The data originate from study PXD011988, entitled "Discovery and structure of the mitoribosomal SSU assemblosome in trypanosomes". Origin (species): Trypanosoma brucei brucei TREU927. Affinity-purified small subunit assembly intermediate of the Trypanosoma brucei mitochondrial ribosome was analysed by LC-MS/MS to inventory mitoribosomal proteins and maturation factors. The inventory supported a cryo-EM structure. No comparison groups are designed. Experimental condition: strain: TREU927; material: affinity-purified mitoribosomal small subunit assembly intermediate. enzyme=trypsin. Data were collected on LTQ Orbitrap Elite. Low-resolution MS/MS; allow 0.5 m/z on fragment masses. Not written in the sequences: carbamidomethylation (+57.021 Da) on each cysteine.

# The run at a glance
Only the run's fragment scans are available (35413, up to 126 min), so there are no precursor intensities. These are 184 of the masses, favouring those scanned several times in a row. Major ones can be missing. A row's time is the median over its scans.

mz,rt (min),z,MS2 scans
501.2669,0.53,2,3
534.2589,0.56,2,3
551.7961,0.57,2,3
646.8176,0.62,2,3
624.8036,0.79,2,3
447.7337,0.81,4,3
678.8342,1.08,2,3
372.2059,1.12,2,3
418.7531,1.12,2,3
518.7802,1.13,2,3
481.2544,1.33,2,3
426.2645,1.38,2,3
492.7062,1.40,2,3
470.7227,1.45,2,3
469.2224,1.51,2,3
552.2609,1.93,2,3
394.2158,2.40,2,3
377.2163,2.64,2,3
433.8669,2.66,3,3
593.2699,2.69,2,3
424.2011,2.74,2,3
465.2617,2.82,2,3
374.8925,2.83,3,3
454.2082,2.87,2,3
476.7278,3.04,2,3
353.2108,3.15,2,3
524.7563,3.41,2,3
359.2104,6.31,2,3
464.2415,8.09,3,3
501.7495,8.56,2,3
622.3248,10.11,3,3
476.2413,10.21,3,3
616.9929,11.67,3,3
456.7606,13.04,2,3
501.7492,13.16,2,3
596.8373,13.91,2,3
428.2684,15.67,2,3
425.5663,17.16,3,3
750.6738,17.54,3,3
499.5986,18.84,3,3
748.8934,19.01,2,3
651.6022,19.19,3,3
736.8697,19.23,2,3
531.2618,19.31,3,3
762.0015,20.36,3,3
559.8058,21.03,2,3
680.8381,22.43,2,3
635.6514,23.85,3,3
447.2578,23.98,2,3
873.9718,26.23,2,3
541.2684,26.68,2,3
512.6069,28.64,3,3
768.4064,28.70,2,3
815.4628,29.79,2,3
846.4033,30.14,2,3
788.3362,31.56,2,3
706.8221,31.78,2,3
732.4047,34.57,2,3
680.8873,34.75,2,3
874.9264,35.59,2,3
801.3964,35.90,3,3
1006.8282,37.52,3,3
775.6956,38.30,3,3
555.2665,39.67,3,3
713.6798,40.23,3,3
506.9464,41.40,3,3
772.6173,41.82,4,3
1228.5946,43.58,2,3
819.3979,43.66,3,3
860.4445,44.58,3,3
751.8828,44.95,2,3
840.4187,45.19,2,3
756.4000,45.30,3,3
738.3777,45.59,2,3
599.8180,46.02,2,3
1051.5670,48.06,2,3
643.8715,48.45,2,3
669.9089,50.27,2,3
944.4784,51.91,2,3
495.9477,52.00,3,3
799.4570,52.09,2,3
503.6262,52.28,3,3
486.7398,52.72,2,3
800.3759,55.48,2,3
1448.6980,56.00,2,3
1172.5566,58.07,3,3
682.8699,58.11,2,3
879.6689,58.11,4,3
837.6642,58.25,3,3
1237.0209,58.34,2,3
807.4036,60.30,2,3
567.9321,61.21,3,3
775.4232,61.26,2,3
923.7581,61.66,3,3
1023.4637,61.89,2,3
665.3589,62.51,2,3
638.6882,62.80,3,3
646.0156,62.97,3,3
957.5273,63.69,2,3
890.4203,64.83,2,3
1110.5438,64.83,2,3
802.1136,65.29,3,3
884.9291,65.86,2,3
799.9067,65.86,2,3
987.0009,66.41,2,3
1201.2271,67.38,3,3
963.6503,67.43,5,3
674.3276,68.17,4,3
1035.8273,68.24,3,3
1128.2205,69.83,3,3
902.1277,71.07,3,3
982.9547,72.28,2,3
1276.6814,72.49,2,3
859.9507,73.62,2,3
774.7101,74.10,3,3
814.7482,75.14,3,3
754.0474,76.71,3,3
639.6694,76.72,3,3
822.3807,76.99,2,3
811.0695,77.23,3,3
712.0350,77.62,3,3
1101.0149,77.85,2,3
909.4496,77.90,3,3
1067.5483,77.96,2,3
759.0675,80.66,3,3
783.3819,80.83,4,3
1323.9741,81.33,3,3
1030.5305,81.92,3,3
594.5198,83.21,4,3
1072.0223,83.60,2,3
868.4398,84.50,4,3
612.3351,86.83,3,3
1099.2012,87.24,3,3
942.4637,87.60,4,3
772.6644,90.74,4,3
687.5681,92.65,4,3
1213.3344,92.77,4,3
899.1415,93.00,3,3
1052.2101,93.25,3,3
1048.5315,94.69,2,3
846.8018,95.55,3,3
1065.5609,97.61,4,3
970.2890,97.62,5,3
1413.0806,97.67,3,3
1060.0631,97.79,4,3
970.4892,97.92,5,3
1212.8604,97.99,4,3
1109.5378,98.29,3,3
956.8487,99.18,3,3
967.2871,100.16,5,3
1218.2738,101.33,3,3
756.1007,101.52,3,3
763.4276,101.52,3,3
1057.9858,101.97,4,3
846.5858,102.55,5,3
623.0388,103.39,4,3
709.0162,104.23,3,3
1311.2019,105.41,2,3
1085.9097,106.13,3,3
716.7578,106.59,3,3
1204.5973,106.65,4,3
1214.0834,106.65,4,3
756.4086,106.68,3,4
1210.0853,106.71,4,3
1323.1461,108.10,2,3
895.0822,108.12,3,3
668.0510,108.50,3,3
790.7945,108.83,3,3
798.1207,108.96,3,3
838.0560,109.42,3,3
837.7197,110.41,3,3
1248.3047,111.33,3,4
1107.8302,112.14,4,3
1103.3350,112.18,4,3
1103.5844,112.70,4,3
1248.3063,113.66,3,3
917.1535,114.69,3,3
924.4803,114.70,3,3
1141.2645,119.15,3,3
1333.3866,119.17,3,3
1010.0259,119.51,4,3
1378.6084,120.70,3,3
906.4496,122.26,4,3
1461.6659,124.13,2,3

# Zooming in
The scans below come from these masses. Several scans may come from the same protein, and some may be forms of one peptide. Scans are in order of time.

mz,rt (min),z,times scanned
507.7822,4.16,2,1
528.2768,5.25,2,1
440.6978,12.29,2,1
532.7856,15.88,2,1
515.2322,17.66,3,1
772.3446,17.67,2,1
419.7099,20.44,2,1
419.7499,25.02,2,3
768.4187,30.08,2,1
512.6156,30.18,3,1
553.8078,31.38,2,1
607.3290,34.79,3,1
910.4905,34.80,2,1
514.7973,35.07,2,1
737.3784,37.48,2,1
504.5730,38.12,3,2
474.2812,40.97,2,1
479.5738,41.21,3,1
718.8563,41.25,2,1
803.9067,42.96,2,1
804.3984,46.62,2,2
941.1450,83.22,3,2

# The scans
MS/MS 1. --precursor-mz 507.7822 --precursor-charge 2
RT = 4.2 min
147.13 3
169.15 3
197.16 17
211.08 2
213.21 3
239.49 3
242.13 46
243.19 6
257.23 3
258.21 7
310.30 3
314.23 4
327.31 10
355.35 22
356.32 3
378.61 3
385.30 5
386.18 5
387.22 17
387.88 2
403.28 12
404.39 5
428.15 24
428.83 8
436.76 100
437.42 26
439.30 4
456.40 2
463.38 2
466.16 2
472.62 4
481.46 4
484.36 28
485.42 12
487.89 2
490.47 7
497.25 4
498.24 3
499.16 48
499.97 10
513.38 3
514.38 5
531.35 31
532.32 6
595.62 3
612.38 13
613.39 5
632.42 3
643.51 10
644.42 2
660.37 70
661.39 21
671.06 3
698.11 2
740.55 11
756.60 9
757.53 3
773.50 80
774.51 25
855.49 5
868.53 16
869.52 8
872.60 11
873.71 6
Annotation: 147.13 is y1 +K, 403.28 is y3 +QQ, 531.35 is y4 +Q, 660.37 is y5 +E, 773.50 is y6 +L, 387.22 is y6++, 872.60 is y7 +V, 436.76 is y7++, 242.13 is b3 +AAV, 355.35 is b4 +L, 484.36 is b5 +E, 612.38 is b6 +Q, 740.55 is b7 +Q, 868.53 is b8 +Q, 257.23 is y2-H2O, 258.21 is y2-NH3, 385.30 is y3-H2O, 513.38 is y4-H2O, 514.38 is y4-NH3, 855.49 is y7-NH3, 327.31 is a4, 456.40 is a5, 499.16 is precursor-H2O++, 356.32 is b4 M+1, 404.39 is y3 M+1, 485.42 is b5 M+1, 532.32 is y4 M+1, 613.39 is b6 M+1, 661.39 is y5 M+1, 774.51 is y6 M+1, 869.52 is b8 M+1, 873.71 is y7 M+1
Peptide matches:
1. AAVLEQQQK: confident, 99%
From: Uncharacterized protein (Tb08.5H5.480, Q57UJ2)

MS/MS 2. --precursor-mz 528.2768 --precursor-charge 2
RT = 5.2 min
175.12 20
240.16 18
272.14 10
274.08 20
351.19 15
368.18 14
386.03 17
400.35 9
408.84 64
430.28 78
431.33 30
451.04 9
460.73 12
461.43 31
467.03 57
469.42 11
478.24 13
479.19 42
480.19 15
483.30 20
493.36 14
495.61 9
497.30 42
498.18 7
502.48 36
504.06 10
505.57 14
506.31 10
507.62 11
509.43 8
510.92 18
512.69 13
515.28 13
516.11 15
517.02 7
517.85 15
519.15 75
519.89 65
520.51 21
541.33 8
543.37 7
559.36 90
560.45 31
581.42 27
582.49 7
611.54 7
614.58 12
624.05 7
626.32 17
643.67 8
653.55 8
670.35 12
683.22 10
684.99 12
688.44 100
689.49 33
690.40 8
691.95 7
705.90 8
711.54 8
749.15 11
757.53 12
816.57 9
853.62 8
Annotation: 175.12 is y1 +R, 274.08 is y2 +V, 430.28 is y4 +GV, 559.36 is y5 +E, 688.44 is y6 +E, 816.57 is y7 +K, 408.84 is y7++, 240.16 is b2 +(-17.03)-QQ, 368.18 is b3 +K, 497.30 is b4 +E, 626.32 is b5 +E, 541.33 is y5-H2O, 670.35 is y6-H2O, 351.19 is b3-NH3, 853.62 is a8, 519.15 is precursor-H2O++, 431.33 is y4 M+1, 498.18 is b4 M+1, 560.45 is y5 M+1, 689.49 is y6 M+1
Peptide matches:
1. (-17.03)-QQKEEGVVR: confident, 99%
From: Uncharacterized protein (Tb08.5H5.480, Q57UJ2)

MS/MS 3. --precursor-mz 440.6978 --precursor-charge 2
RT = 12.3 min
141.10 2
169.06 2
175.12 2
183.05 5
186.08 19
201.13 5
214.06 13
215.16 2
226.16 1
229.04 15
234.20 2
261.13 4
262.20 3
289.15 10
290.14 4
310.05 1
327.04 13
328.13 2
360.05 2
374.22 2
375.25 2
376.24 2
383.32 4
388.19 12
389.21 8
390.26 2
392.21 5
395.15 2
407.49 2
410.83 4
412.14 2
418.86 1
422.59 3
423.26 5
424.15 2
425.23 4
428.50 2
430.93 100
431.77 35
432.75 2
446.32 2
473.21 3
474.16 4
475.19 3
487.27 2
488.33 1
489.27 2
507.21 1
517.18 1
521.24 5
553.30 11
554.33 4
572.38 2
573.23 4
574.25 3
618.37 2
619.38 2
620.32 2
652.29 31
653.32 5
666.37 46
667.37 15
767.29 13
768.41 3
Annotation: 261.13 is y2 +NK, 392.21 is y3 +M, 521.24 is y4 +E, 652.29 is y5 +M, 327.04 is y5++, 767.29 is y6 +D, 229.04 is b2 +ID, 489.27 is b4 +ME, 201.13 is a2, 653.32 is y5 M+1, 768.41 is y6 M+1
Peptide matches:
1. IDMEMNK: confident, 99%
From: Uncharacterized protein (Tb08.5H5.480, Q57UJ2)

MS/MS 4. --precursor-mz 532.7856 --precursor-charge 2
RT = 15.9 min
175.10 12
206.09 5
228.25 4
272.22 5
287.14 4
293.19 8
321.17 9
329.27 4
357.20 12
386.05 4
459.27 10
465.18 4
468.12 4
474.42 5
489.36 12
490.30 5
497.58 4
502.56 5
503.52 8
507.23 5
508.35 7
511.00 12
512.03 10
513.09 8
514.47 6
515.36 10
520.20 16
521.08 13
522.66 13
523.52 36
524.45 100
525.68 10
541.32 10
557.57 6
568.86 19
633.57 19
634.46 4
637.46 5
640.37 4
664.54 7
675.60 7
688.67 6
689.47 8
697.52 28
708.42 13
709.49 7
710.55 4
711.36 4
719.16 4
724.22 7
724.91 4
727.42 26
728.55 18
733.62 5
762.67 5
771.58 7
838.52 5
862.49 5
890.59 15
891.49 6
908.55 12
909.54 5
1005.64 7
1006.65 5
Annotation: 175.10 is y1 +R, 637.46 is y4 +LWY, 708.42 is y5 +A, 908.55 is y7 +AE, 228.25 is b2 +RA, 357.20 is b3 +E, 541.32 is b5 +AL, 727.42 is b6 +W, 890.59 is b7 +Y, 321.17 is y2-NH3, 507.23 is y3-NH3, 329.27 is a3, 862.49 is a7, 523.52 is precursor-H2O++, 909.54 is y7 M+1
Peptide matches:
1. RAEALWYR: confident, 99%
From: Uncharacterized protein (Tb08.5H5.480, Q57UJ2)

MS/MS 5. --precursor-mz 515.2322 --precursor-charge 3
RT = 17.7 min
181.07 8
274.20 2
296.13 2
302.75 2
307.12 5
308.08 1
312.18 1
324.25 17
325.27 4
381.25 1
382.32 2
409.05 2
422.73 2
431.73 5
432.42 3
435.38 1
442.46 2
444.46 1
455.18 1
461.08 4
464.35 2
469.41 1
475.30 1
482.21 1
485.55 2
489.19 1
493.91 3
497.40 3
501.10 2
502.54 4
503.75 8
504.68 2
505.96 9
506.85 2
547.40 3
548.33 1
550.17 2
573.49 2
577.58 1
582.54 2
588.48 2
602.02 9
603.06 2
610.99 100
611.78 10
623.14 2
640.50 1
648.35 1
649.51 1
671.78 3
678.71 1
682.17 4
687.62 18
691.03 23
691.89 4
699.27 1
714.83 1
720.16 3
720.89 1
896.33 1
Annotation: 547.40 is y4, 431.73 is y7++ +VDT, 582.54 is y10++ +EGD, 610.99 is y11++ +G, 691.03 is y12++ +C, 461.08 is y12+++, 324.25 is b2 +YC, 682.17 is b6, 602.02 is y11-H2O++, 548.33 is y4 M+1
Peptide matches:
1. YCGEGDVDTPFRK: confident, 99%
From: Uncharacterized protein (Tb08.5H5.480, Q57UJ2)

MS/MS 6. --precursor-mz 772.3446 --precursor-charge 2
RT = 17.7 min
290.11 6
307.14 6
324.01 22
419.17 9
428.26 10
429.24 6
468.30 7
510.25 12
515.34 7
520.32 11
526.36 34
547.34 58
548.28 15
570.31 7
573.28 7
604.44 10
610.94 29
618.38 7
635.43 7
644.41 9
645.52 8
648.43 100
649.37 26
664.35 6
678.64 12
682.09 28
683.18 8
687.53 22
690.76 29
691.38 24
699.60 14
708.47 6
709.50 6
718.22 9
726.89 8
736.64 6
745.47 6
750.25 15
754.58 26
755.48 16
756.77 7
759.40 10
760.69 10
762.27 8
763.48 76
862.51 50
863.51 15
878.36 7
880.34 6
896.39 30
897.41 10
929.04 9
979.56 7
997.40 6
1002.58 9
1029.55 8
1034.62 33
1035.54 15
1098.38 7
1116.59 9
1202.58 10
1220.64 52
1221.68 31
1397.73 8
The same neutral mass as scan 5, in a different charge state and at about the same time. Shared peaks include scan 5's b2, y4 and y11++.
Annotation: 547.34 is y4, 648.43 is y5 +T, 862.51 is y7 +VD, 1034.62 is y9 +GD, 1220.64 is y11 +GE, 610.94 is y11++, 324.01 is b2 +YC, 510.25 is b4 +GE, 896.39 is b8, 997.40 is b9 +T, 1397.73 is b12 +PFR, 745.47 is y6-H2O, 573.28 is y10-H2O++, 1202.58 is y11-H2O, 307.14 is b2-NH3, 664.35 is b6-H2O, 878.36 is b8-H2O, 682.09 is y12-H2O++ or b6, 548.28 is y4 M+1, 649.37 is y5 M+1, 863.51 is y7 M+1, 897.41 is b8 M+1, 1035.54 is y9 M+1, 1221.68 is y11 M+1
Peptide matches:
1. YCGEGDVDTPFRK: confident, 99%
From: Uncharacterized protein (Tb08.5H5.480, Q57UJ2)

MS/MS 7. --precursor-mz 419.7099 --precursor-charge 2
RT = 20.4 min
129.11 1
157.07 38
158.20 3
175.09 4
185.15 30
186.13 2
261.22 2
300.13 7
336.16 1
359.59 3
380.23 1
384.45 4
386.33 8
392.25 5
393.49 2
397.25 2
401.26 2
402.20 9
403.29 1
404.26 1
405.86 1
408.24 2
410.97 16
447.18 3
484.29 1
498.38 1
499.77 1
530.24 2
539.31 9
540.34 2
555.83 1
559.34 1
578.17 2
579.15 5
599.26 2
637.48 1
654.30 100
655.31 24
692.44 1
Annotation: 261.22 is y2 +NK, 392.25 is y3 +M, 539.31 is y4 +F, 654.30 is y5 +D, 384.45 is y6++ +I, 185.15 is b2 +AI, 300.13 is b3 +D, 447.18 is b4 +F, 157.07 is a2, 410.97 is precursor-H2O++, 540.34 is y4 M+1, 655.31 is y5 M+1
Peptide matches:
1. AIDFMNK: confident, 99%
From: Uncharacterized protein (Tb08.5H5.480, Q57UJ2)

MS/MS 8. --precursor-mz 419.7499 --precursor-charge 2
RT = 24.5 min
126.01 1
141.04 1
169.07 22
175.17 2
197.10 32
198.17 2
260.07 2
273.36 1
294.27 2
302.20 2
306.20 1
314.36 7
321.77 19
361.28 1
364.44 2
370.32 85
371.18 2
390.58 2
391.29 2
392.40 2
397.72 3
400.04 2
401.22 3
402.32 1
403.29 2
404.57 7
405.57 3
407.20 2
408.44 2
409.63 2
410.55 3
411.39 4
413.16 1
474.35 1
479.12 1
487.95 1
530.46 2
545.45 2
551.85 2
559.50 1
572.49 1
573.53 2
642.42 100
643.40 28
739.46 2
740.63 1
Annotation: 545.45 is y4, 642.42 is y5 +P, 321.77 is y5++, 739.46 is y6 +P, 370.32 is y6++, 197.10 is b2 +VP, 169.07 is a2, 643.40 is y5 M+1, 740.63 is y6 M+1
Peptide matches:
1. VPPALWR: probable, 95%
From: Uncharacterized protein (Tb08.5H5.480, Q57UJ2)

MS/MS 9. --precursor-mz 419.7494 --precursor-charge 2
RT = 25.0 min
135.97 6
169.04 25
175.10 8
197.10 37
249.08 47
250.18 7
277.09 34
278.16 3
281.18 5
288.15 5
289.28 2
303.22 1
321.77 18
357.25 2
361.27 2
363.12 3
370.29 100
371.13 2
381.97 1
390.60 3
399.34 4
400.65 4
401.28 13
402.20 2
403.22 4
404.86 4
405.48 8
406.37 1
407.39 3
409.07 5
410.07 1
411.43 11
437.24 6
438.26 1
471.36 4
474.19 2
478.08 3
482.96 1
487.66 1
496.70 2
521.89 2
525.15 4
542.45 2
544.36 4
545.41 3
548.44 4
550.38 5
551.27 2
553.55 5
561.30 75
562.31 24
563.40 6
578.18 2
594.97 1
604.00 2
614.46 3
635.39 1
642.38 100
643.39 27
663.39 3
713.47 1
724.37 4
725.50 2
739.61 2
The same precursor as scan 8. Recurring here: that scan's b2, y5, y5++ and y6++.
Annotation: 175.10 is y1 +R, 474.19 is y3 +LW, 642.38 is y5 +PA, 321.77 is y5++, 370.29 is y6++ +P, 197.10 is b2 +VP, 169.04 is a2, 643.39 is y5 M+1
Peptide matches:
1. VPPALWR: probable, 90%
From: Uncharacterized protein (Tb08.5H5.480, Q57UJ2)

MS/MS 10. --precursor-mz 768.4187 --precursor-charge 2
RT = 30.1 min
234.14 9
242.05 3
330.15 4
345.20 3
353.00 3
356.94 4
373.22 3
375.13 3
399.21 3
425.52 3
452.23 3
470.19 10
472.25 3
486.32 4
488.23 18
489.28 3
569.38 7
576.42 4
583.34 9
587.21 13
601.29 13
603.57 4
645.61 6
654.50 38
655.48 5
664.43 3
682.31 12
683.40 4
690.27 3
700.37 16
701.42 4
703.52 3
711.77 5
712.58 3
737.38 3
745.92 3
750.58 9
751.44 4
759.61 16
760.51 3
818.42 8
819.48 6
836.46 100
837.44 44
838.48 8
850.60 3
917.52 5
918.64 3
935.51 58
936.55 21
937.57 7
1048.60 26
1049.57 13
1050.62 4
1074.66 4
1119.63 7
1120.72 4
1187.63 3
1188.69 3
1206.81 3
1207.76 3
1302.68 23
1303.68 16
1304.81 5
Annotation: 234.14 is y2 +SK, 576.42 is y5 +KVD, 836.46 is y7 +PY, 935.51 is y8 +V, 1048.60 is y9 +I, 1119.63 is y10 +A, 1206.81 is y11 +S, 654.50 is y12++ +T, 330.15 is b3 +LDT, 488.23 is b5 +SA, 601.29 is b6 +I, 700.37 is b7 +V, 1187.63 is b11, 1302.68 is b12 +D, 818.42 is y7-H2O, 917.52 is y8-H2O, 399.21 is b4-H2O, 470.19 is b5-H2O, 583.34 is b6-H2O, 682.31 is b7-H2O, 759.61 is precursor-H2O++, 489.28 is b5 M+1, 683.40 is b7-H2O M+1, 701.42 is b7 M+1, 837.44 is y7 M+1, 918.64 is y8-H2O M+1, 936.55 is y8 M+1, 1049.57 is y9 M+1, 1120.72 is y10 M+1, 1303.68 is b12 M+1
Peptide matches:
1. LDTSAIVPYKVDSK: confident, 99%
From: Uncharacterized protein (Tb08.5H5.480, Q57UJ2)

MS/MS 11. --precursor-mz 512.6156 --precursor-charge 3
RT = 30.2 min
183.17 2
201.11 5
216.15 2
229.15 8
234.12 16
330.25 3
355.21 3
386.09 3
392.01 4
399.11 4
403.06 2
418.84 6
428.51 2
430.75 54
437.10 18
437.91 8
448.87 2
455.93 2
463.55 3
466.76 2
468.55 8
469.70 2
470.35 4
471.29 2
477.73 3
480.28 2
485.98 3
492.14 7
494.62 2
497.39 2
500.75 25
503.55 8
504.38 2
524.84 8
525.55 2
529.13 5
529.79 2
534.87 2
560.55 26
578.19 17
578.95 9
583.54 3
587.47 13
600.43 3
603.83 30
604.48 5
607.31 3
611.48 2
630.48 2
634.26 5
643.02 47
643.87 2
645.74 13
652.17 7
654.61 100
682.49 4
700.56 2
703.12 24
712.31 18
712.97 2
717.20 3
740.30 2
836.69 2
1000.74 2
Same neutral mass as scan 10, at another charge and at about the same time. Shared peaks include that scan's b3, y2 and y12++.
Annotation: 234.12 is y2 +SK, 418.84 is y7++, 468.55 is y8++ +V, 524.84 is y9++ +I, 560.55 is y10++ +A, 603.83 is y11++ +S, 654.61 is y12++ +T, 712.31 is y13++ +D, 229.15 is b2 +LD, 330.25 is b3 +T, 430.75 is y12-H2O+++, 703.12 is y13-H2O++, 643.02 is b12-H2O++, 201.11 is a2, 645.74 is y12-H2O++ or y12-NH3++
Peptide matches:
1. LDTSAIVPYKVDSK: confident, 99%
From: Uncharacterized protein (Tb08.5H5.480, Q57UJ2)

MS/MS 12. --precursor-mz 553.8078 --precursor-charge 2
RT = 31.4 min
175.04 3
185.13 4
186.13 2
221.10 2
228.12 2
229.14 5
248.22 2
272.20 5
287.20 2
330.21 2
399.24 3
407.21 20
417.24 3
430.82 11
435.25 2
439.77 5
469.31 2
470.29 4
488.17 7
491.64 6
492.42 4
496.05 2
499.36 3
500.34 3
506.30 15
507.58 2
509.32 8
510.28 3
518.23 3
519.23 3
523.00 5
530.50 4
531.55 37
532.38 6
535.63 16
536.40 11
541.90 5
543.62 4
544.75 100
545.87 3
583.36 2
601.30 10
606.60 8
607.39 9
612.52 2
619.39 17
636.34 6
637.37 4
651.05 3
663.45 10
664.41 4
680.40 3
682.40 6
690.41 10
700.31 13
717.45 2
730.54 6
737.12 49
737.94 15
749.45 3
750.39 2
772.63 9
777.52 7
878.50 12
Against scan 10, the neutral mass is about 429.22 Da lighter. Recurring here: scan 10's b3, b5, b6 and b7. Shifted by that mass: that scan's y7 to 407.21 (y3 here), y8 to 506.30 (y4 here), y9 to 619.39 (y5 here), y10 to 690.41 (y6 here), y11 to 777.52 (y7 here).
Annotation: 407.21 is y3 +PYK, 506.30 is y4 +V, 619.39 is y5 +I, 690.41 is y6 +A, 777.52 is y7 +S, 878.50 is y8 +T, 439.77 is y8++, 229.14 is b2 +LD, 330.21 is b3 +T, 417.24 is b4 +S, 488.17 is b5 +A, 601.30 is b6 +I, 700.31 is b7 +V, 430.82 is y8-H2O++, 399.24 is b4-H2O, 470.29 is b5-H2O, 583.36 is b6-H2O, 682.40 is b7-H2O, 544.75 is precursor-H2O++
Peptide matches:
1. LDTSAIVPYK: confident, 99%
From: Uncharacterized protein (Tb08.5H5.480, Q57UJ2)

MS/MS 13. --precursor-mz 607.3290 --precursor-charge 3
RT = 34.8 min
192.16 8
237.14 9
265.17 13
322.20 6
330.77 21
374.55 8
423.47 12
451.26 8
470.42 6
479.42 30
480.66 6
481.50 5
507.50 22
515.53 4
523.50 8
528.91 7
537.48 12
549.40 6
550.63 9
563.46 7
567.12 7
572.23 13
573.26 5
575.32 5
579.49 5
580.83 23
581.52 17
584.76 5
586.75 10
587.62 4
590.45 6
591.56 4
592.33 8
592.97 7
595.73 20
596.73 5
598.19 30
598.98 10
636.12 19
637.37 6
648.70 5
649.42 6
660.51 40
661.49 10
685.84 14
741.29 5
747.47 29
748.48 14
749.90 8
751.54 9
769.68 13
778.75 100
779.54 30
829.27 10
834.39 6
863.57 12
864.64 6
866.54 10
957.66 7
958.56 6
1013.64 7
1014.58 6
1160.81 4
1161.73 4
Annotation: 563.46 is y4, 660.51 is y5 +P, 330.77 is y5++, 747.47 is y6 +S, 957.66 is y8 +PL, 479.42 is y8++, 636.12 is y11++ +NKA, 778.75 is y14++ +GEV, 829.27 is y15++ +T, 265.17 is b2 +YT, 451.26 is b4 +GE, 863.57 is b8, 537.48 is b10++ +PL, 1160.81 is b11 +S, 580.83 is b11++, 769.68 is y14-H2O++, 423.47 is b8-H2O++, 237.14 is a2, 572.23 is b11-H2O++ or b11-NH3++, 685.84 is b13++ or y12++, 661.49 is y5 M+1, 748.48 is y6 M+1, 864.64 is b8 M+1
Peptide matches:
1. YTGEVNKAPLSPLQFR: confident, 99%
From: Uncharacterized protein (Tb08.5H5.480, Q57UJ2)

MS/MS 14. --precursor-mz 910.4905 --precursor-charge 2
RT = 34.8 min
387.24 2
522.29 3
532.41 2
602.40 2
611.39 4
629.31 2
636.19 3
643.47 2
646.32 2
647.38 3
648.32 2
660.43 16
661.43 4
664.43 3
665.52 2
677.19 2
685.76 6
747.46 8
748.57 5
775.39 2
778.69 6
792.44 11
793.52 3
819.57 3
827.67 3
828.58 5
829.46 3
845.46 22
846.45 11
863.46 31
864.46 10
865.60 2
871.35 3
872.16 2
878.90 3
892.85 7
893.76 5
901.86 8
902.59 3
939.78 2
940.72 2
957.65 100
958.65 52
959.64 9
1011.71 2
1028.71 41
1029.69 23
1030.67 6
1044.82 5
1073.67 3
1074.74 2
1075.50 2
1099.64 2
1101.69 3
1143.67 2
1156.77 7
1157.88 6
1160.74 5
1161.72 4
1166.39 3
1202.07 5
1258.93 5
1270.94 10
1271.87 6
The same neutral mass as scan 13, at another charge and at about the same time. Shared peaks include that scan's b8, b11, y5, y6, y8 and y14++.
Annotation: 660.43 is y5, 747.46 is y6 +S, 957.65 is y8 +PL, 1028.71 is y9 +A, 1156.77 is y10 +K, 1270.94 is y11 +N, 778.69 is y14++ +GEV, 664.43 is b6, 792.44 is b7 +K, 863.46 is b8 +A, 1073.67 is b10 +PL, 1160.74 is b11 +S, 643.47 is y5-NH3, 532.41 is b5-H2O, 646.32 is b6-H2O, 647.38 is b6-NH3, 775.39 is b7-NH3, 845.46 is b8-H2O, 1143.67 is b11-NH3, 522.29 is a5, 901.86 is precursor-H2O++, 661.43 is y5 M+1, 748.57 is y6 M+1, 793.52 is b7 M+1, 864.46 is b8 M+1, 958.65 is y8 M+1, 1029.69 is y9 M+1, 1074.74 is b10 M+1, 1157.88 is y10 M+1, 1271.87 is y11 M+1
Peptide matches:
1. YTGEVNKAPLSPLQFR: confident, 99%
From: Uncharacterized protein (Tb08.5H5.480, Q57UJ2)

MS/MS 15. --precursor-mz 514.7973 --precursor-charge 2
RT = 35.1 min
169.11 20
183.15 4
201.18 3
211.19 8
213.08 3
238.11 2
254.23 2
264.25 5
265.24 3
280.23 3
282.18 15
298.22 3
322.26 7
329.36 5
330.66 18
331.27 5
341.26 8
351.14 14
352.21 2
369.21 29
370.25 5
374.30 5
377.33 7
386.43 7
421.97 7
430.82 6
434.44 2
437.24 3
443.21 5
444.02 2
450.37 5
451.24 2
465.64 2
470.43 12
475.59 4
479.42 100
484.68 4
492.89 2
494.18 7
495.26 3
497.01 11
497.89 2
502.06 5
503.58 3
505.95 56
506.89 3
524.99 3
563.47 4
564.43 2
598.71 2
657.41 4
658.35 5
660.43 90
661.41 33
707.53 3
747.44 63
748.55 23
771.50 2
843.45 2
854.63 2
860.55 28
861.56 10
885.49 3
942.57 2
Compared with scan 13, the neutral mass is about 791.39 Da lighter. Shared peaks include scan 13's y4, y5, y5++, y6 and y8++. Moved by the same mass: scan 13's b11 to 369.21 (b4 here).
Annotation: 322.26 is y2 +FR, 450.37 is y3 +Q, 563.47 is y4 +L, 660.43 is y5 +P, 330.66 is y5++, 747.44 is y6 +S, 374.30 is y6++, 860.55 is y7 +L, 430.82 is y7++, 479.42 is y8++ +P, 169.11 is b2 +AP, 282.18 is b3 +L, 369.21 is b4 +S, 707.53 is b7 +PLQ, 843.45 is y7-NH3, 470.43 is y8-H2O++, 264.25 is b3-H2O, 351.14 is b4-H2O, 254.23 is a3, 341.26 is a4, 505.95 is precursor-H2O++, 352.21 is b4-H2O M+1, 370.25 is b4 M+1, 564.43 is y4 M+1, 661.41 is y5 M+1, 748.55 is y6 M+1, 861.56 is y7 M+1
Peptide matches:
1. APLSPLQFR: confident, 99%
From: Uncharacterized protein (Tb08.5H5.480, Q57UJ2)

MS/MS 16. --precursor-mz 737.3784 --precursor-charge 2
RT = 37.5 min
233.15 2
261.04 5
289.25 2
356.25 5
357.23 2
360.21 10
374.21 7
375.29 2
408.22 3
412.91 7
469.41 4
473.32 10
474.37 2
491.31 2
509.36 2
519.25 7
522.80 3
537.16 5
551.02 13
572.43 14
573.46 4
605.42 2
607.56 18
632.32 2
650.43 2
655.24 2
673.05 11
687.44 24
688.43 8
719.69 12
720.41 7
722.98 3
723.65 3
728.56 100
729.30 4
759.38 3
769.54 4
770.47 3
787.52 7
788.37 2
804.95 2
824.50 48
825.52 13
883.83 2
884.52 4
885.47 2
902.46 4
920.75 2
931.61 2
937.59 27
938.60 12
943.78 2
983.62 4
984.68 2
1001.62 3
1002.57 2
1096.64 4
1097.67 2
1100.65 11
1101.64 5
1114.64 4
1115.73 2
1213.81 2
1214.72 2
Annotation: 289.25 is y2 +NR, 360.21 is y3 +A, 473.32 is y4 +I, 572.43 is y5 +V, 687.44 is y6 +D, 824.50 is y7 +H, 412.91 is y7++, 937.59 is y8 +L, 469.41 is y8++, 1100.65 is y9 +Y, 551.02 is y9++, 1213.81 is y10 +L, 607.56 is y10++, 673.05 is y11++ +M, 261.04 is b2 +EM, 374.21 is b3 +L, 537.16 is b4 +Y, 650.43 is b5 +L, 787.52 is b6 +H, 902.46 is b7 +D, 1001.62 is b8 +V, 1114.64 is b9 +I, 356.25 is b3-H2O, 519.25 is b4-H2O, 632.32 is b5-H2O, 769.54 is b6-H2O, 884.52 is b7-H2O, 983.62 is b8-H2O, 1096.64 is b9-H2O, 233.15 is a2, 728.56 is precursor-H2O++, 357.23 is b3-H2O M+1, 375.29 is b3 M+1, 474.37 is y4 M+1, 573.46 is y5 M+1, 688.43 is y6 M+1, 788.37 is b6 M+1, 825.52 is y7 M+1, 938.60 is y8 M+1, 984.68 is b8-H2O M+1, 1002.57 is b8 M+1, 1097.67 is b9-H2O M+1, 1101.64 is y9 M+1, 1115.73 is b9 M+1, 1214.72 is y10 M+1
Peptide matches:
1. EMLYLHDVIANR: confident, 99%
From: Uncharacterized protein (Tb08.5H5.480, Q57UJ2)

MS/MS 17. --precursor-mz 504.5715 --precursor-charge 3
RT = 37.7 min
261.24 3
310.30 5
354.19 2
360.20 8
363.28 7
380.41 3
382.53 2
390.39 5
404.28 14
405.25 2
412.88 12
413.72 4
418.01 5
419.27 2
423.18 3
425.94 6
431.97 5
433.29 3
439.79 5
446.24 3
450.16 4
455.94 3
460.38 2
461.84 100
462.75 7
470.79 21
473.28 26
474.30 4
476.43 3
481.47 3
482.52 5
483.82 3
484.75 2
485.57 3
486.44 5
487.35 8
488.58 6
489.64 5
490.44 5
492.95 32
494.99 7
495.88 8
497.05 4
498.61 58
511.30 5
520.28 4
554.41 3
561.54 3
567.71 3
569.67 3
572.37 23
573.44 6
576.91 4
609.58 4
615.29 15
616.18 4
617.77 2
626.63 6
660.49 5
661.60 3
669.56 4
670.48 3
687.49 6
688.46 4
Annotation: none made
Peptide matches: no peptide assigned

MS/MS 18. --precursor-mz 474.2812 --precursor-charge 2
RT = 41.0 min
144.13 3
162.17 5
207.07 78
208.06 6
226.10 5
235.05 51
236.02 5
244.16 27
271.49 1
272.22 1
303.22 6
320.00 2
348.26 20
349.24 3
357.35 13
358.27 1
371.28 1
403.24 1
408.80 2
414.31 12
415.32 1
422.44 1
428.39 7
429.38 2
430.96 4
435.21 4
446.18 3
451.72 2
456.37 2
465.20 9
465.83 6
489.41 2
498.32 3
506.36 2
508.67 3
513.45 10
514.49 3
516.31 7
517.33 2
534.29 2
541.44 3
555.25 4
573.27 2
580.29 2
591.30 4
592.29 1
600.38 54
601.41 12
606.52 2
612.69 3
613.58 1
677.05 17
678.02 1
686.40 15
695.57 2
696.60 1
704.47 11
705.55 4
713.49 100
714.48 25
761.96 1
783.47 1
Annotation: 244.16 is y2 +PK, 357.35 is y3 +L, 414.31 is y4 +G, 513.45 is y5 +V, 600.38 is y6 +S, 713.49 is y7 +L, 430.96 is y8++ +F, 235.05 is b2 +SF, 348.26 is b3 +L, 435.21 is b4 +S, 534.29 is b5 +V, 591.30 is b6 +G, 704.47 is b7 +L, 226.10 is y2-H2O, 516.31 is b5-H2O, 686.40 is b7-H2O, 207.07 is a2, 465.20 is precursor-H2O++, 358.27 is y3 M+1, 415.32 is y4 M+1, 514.49 is y5 M+1, 517.33 is b5-H2O M+1, 592.29 is b6 M+1, 601.41 is y6 M+1, 705.55 is b7 M+1, 714.48 is y7 M+1
Peptide matches:
1. SFLSVGLPK: confident, 99%
From: Uncharacterized protein (Tb08.5H5.480, Q57UJ2)

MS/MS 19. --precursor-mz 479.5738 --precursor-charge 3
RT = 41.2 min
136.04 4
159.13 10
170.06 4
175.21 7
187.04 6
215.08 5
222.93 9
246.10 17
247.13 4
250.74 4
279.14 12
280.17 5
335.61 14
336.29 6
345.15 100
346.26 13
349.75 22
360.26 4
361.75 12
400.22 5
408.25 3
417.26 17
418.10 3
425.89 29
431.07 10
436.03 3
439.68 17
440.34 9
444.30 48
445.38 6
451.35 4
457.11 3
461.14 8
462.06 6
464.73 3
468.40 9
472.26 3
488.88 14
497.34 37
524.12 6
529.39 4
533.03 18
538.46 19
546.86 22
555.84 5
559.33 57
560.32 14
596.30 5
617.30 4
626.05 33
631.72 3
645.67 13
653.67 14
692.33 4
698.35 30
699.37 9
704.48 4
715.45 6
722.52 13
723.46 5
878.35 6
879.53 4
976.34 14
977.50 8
Annotation: 175.21 is y1 +R, 246.10 is y2 +A, 345.15 is y3 +V, 444.30 is y4 +V, 222.93 is y4++, 559.33 is y5 +D, 722.52 is y6 +Y, 361.75 is y6++, 626.05 is y10++, 400.22 is b3 +WGR, 529.39 is b4 +E, 715.45 is b5 +W, 878.35 is b6 +Y, 439.68 is b6++, 497.34 is b7++ +D, 546.86 is b8++ +V, 596.30 is b9++ +V, 631.72 is b10++ +A, 136.04 is imm(Y), 159.13 is imm(W), 445.38 is y4 M+1, 560.32 is y5 M+1, 723.46 is y6 M+1, 879.53 is b6 M+1
Peptide matches:
1. WGREWYDVVAR: confident, 99%
From: Uncharacterized protein (Tb08.5H5.480, Q57UJ2)

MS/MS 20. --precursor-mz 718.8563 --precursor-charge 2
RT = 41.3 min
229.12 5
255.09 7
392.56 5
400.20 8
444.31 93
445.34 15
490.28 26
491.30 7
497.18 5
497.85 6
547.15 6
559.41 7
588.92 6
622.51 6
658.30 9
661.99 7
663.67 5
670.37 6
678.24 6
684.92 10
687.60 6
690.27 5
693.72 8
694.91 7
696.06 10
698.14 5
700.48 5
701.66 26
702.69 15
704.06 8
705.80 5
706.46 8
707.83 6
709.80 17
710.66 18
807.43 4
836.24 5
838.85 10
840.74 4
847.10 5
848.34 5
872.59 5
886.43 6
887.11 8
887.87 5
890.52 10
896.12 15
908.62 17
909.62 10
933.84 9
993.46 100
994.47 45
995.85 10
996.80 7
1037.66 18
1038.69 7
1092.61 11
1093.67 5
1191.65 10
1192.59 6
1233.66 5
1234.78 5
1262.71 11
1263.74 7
The same neutral mass as scan 19, in a different charge state and at about the same time. The peaks in common include that scan's b3, y4 and y5.
Annotation: 444.31 is y4, 559.41 is y5 +D, 908.62 is y7 +WY, 1037.66 is y8 +E, 400.20 is b3 +WGR, 993.46 is b7, 1092.61 is b8 +V, 1191.65 is b9 +V, 1262.71 is b10 +A, 890.52 is y7-H2O, 1233.66 is y10-NH3, 709.80 is precursor-H2O++, 445.34 is y4 M+1, 909.62 is y7 M+1, 994.47 is b7 M+1, 1038.69 is y8 M+1, 1093.67 is b8 M+1, 1192.59 is b9 M+1, 1263.74 is b10 M+1
Peptide matches:
1. WGREWYDVVAR: confident, 99%
From: Uncharacterized protein (Tb08.5H5.480, Q57UJ2)

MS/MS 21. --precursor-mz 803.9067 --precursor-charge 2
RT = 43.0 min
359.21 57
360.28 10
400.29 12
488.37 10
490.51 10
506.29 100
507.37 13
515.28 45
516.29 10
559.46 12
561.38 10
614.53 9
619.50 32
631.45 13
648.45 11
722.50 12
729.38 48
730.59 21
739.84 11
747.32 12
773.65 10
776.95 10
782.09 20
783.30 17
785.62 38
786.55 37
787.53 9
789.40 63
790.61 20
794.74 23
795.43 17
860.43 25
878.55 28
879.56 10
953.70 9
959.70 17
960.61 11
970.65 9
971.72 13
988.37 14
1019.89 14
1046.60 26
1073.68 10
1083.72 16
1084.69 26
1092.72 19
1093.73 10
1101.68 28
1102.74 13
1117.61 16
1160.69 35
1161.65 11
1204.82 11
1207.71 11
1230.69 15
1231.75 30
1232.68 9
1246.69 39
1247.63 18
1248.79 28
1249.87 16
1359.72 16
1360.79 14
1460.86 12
Annotation: 359.21 is y3 +PDK, 506.29 is y4 +F, 619.50 is y5 +I, 789.40 is y7 +GI, 959.70 is y9 +GI, 1073.68 is y10 +N, 1160.69 is y11 +S, 1231.75 is y12 +A, 648.45 is b7, 988.37 is b11, 1101.68 is b12 +I, 1248.79 is b13 +F, 1460.86 is b15 +PD, 488.37 is y4-H2O, 631.45 is b7-NH3, 970.65 is b11-H2O, 1083.72 is b12-H2O, 1084.69 is b12-NH3, 1230.69 is b13-H2O, 360.28 is y3 M+1, 507.37 is y4 M+1, 960.61 is y9 M+1, 1102.74 is b12 M+1, 1161.65 is y11 M+1, 1232.68 is y12 M+1, 1249.87 is b13 M+1
Peptide matches:
1. SSNSASNGIGIIFPDK: confident, 99%
From: Uncharacterized protein (Tb08.5H5.480, Q57UJ2)

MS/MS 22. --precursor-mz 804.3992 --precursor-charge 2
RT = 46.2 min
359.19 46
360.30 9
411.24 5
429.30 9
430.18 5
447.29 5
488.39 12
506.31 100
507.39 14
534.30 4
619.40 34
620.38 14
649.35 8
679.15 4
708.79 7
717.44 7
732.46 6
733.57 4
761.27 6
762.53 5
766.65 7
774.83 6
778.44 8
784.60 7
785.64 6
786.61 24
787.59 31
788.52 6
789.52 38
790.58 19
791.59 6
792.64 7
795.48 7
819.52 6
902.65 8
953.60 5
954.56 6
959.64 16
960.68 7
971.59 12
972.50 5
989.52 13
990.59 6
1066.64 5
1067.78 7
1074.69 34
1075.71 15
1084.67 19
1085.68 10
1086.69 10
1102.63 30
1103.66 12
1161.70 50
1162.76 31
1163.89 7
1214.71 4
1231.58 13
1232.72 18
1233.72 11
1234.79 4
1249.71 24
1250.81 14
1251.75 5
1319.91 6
Against scan 21, the neutral mass is about 0.98 Da heavier. Shared peaks include that scan's y4, y5, y7 and y9.
Annotation: 506.31 is y4, 619.40 is y5 +I, 732.46 is y6 +I, 789.52 is y7 +G, 902.65 is y8 +I, 959.64 is y9 +G, 1074.69 is y10 +N(+0.98), 1161.70 is y11 +S, 1232.72 is y12 +A, 717.44 is y14++ +NS, 447.29 is b5, 534.30 is b6 +S, 649.35 is b7 +N(+0.98), 819.52 is b9 +GI, 989.52 is b11 +GI, 1102.63 is b12 +I, 1249.71 is b13 +F, 488.39 is y4-H2O, 1214.71 is y12-H2O, 429.30 is b5-H2O, 971.59 is b11-H2O, 1084.67 is b12-H2O, 1231.58 is b13-H2O, 359.19 is y3 or b4-NH3, 795.48 is precursor-H2O++, 507.39 is y4 M+1, 620.38 is y5 M+1, 790.58 is y7 M+1, 960.68 is y9 M+1, 990.59 is b11 M+1, 1075.71 is y10 M+1, 1085.68 is b12-H2O M+1, 1103.66 is b12 M+1, 1162.76 is y11 M+1, 1233.72 is y12 M+1, 1250.81 is b13 M+1
Peptide matches:
1. SSNSASN(+0.98)GIGIIFPDK: confident, 99%
From: Uncharacterized protein (Tb08.5H5.480, Q57UJ2)

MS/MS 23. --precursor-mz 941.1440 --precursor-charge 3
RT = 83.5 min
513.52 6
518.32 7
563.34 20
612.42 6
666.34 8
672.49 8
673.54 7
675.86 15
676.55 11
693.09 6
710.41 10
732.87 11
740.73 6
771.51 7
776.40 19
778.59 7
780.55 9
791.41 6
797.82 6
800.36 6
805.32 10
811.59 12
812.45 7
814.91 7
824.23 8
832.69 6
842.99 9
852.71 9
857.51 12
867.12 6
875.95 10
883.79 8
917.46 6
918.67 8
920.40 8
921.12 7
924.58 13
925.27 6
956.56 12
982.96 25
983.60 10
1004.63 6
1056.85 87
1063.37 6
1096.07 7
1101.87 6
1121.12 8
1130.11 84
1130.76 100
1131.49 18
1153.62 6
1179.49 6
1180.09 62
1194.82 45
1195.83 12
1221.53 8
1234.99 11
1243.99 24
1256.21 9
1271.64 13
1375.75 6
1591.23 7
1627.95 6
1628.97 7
Annotation: 780.55 is y8, 1194.82 is y12, 675.86 is y13++ +R, 732.87 is y14++ +L, 776.40 is y15++ +S, 811.59 is y16++ +A, 875.95 is y17++ +E, 982.96 is y19++ +VD, 1056.85 is y20++ +F, 1130.11 is y21++ +F, 1180.09 is y22++ +V, 1243.99 is y23++ +Q, 563.34 is b5, 710.41 is b6 +F, 857.51 is b7 +F, 956.56 is b8 +V, 1271.64 is b11 +DEA, 1627.95 is b14 +SLR, 867.12 is y17-H2O++, 924.58 is y18-H2O++, 1234.99 is y23-H2O++, 1195.83 is y12 M+1, 1628.97 is b14 M+1
Peptide matches:
1. DGYQVFFVDEASLRPFGIGASGTLFK: confident, 99%
From: Uncharacterized protein (Tb08.5H5.480, Q57UJ2)

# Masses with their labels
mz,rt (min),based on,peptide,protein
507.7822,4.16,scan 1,AAVLEQQQK,Tb08.5H5.480
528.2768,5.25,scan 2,(-17.03)-QQKEEGVVR,Tb08.5H5.480
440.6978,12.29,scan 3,IDMEMNK,Tb08.5H5.480
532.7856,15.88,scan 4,RAEALWYR,Tb08.5H5.480
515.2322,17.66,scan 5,YCGEGDVDTPFRK,Tb08.5H5.480
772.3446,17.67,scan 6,YCGEGDVDTPFRK,Tb08.5H5.480
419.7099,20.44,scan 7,AIDFMNK,Tb08.5H5.480
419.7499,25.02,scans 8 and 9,VPPALWR,Tb08.5H5.480
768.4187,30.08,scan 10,LDTSAIVPYKVDSK,Tb08.5H5.480
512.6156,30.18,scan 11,LDTSAIVPYKVDSK,Tb08.5H5.480
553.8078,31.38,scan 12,LDTSAIVPYK,Tb08.5H5.480
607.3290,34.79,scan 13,YTGEVNKAPLSPLQFR,Tb08.5H5.480
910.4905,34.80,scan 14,YTGEVNKAPLSPLQFR,Tb08.5H5.480
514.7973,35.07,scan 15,APLSPLQFR,Tb08.5H5.480
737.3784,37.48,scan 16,EMLYLHDVIANR,Tb08.5H5.480
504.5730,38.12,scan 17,unlabelled,-
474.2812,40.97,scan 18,SFLSVGLPK,Tb08.5H5.480
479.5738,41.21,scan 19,WGREWYDVVAR,Tb08.5H5.480
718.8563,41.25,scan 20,WGREWYDVVAR,Tb08.5H5.480
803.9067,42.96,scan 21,SSNSASNGIGIIFPDK,Tb08.5H5.480
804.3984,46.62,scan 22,SSNSASN(+0.98)GIGIIFPDK,Tb08.5H5.480
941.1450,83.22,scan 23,DGYQVFFVDEASLRPFGIGASGTLFK,Tb08.5H5.480

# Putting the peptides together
- Scans 1, 2, 3, 4, 5, 6, 7, 8, 9, 10, 11, 12, 13, 14, 15, 16, 18, 19, 20, 21, 22 and 23: 16 peptides of Uncharacterized protein (Tb08.5H5.480, Q57UJ2). These scans cover residues 303-315, 326-344, 377-383, 431-453, 457-486, 503-511, 521-532, 536-544 and 563-604 of its 1788 residues.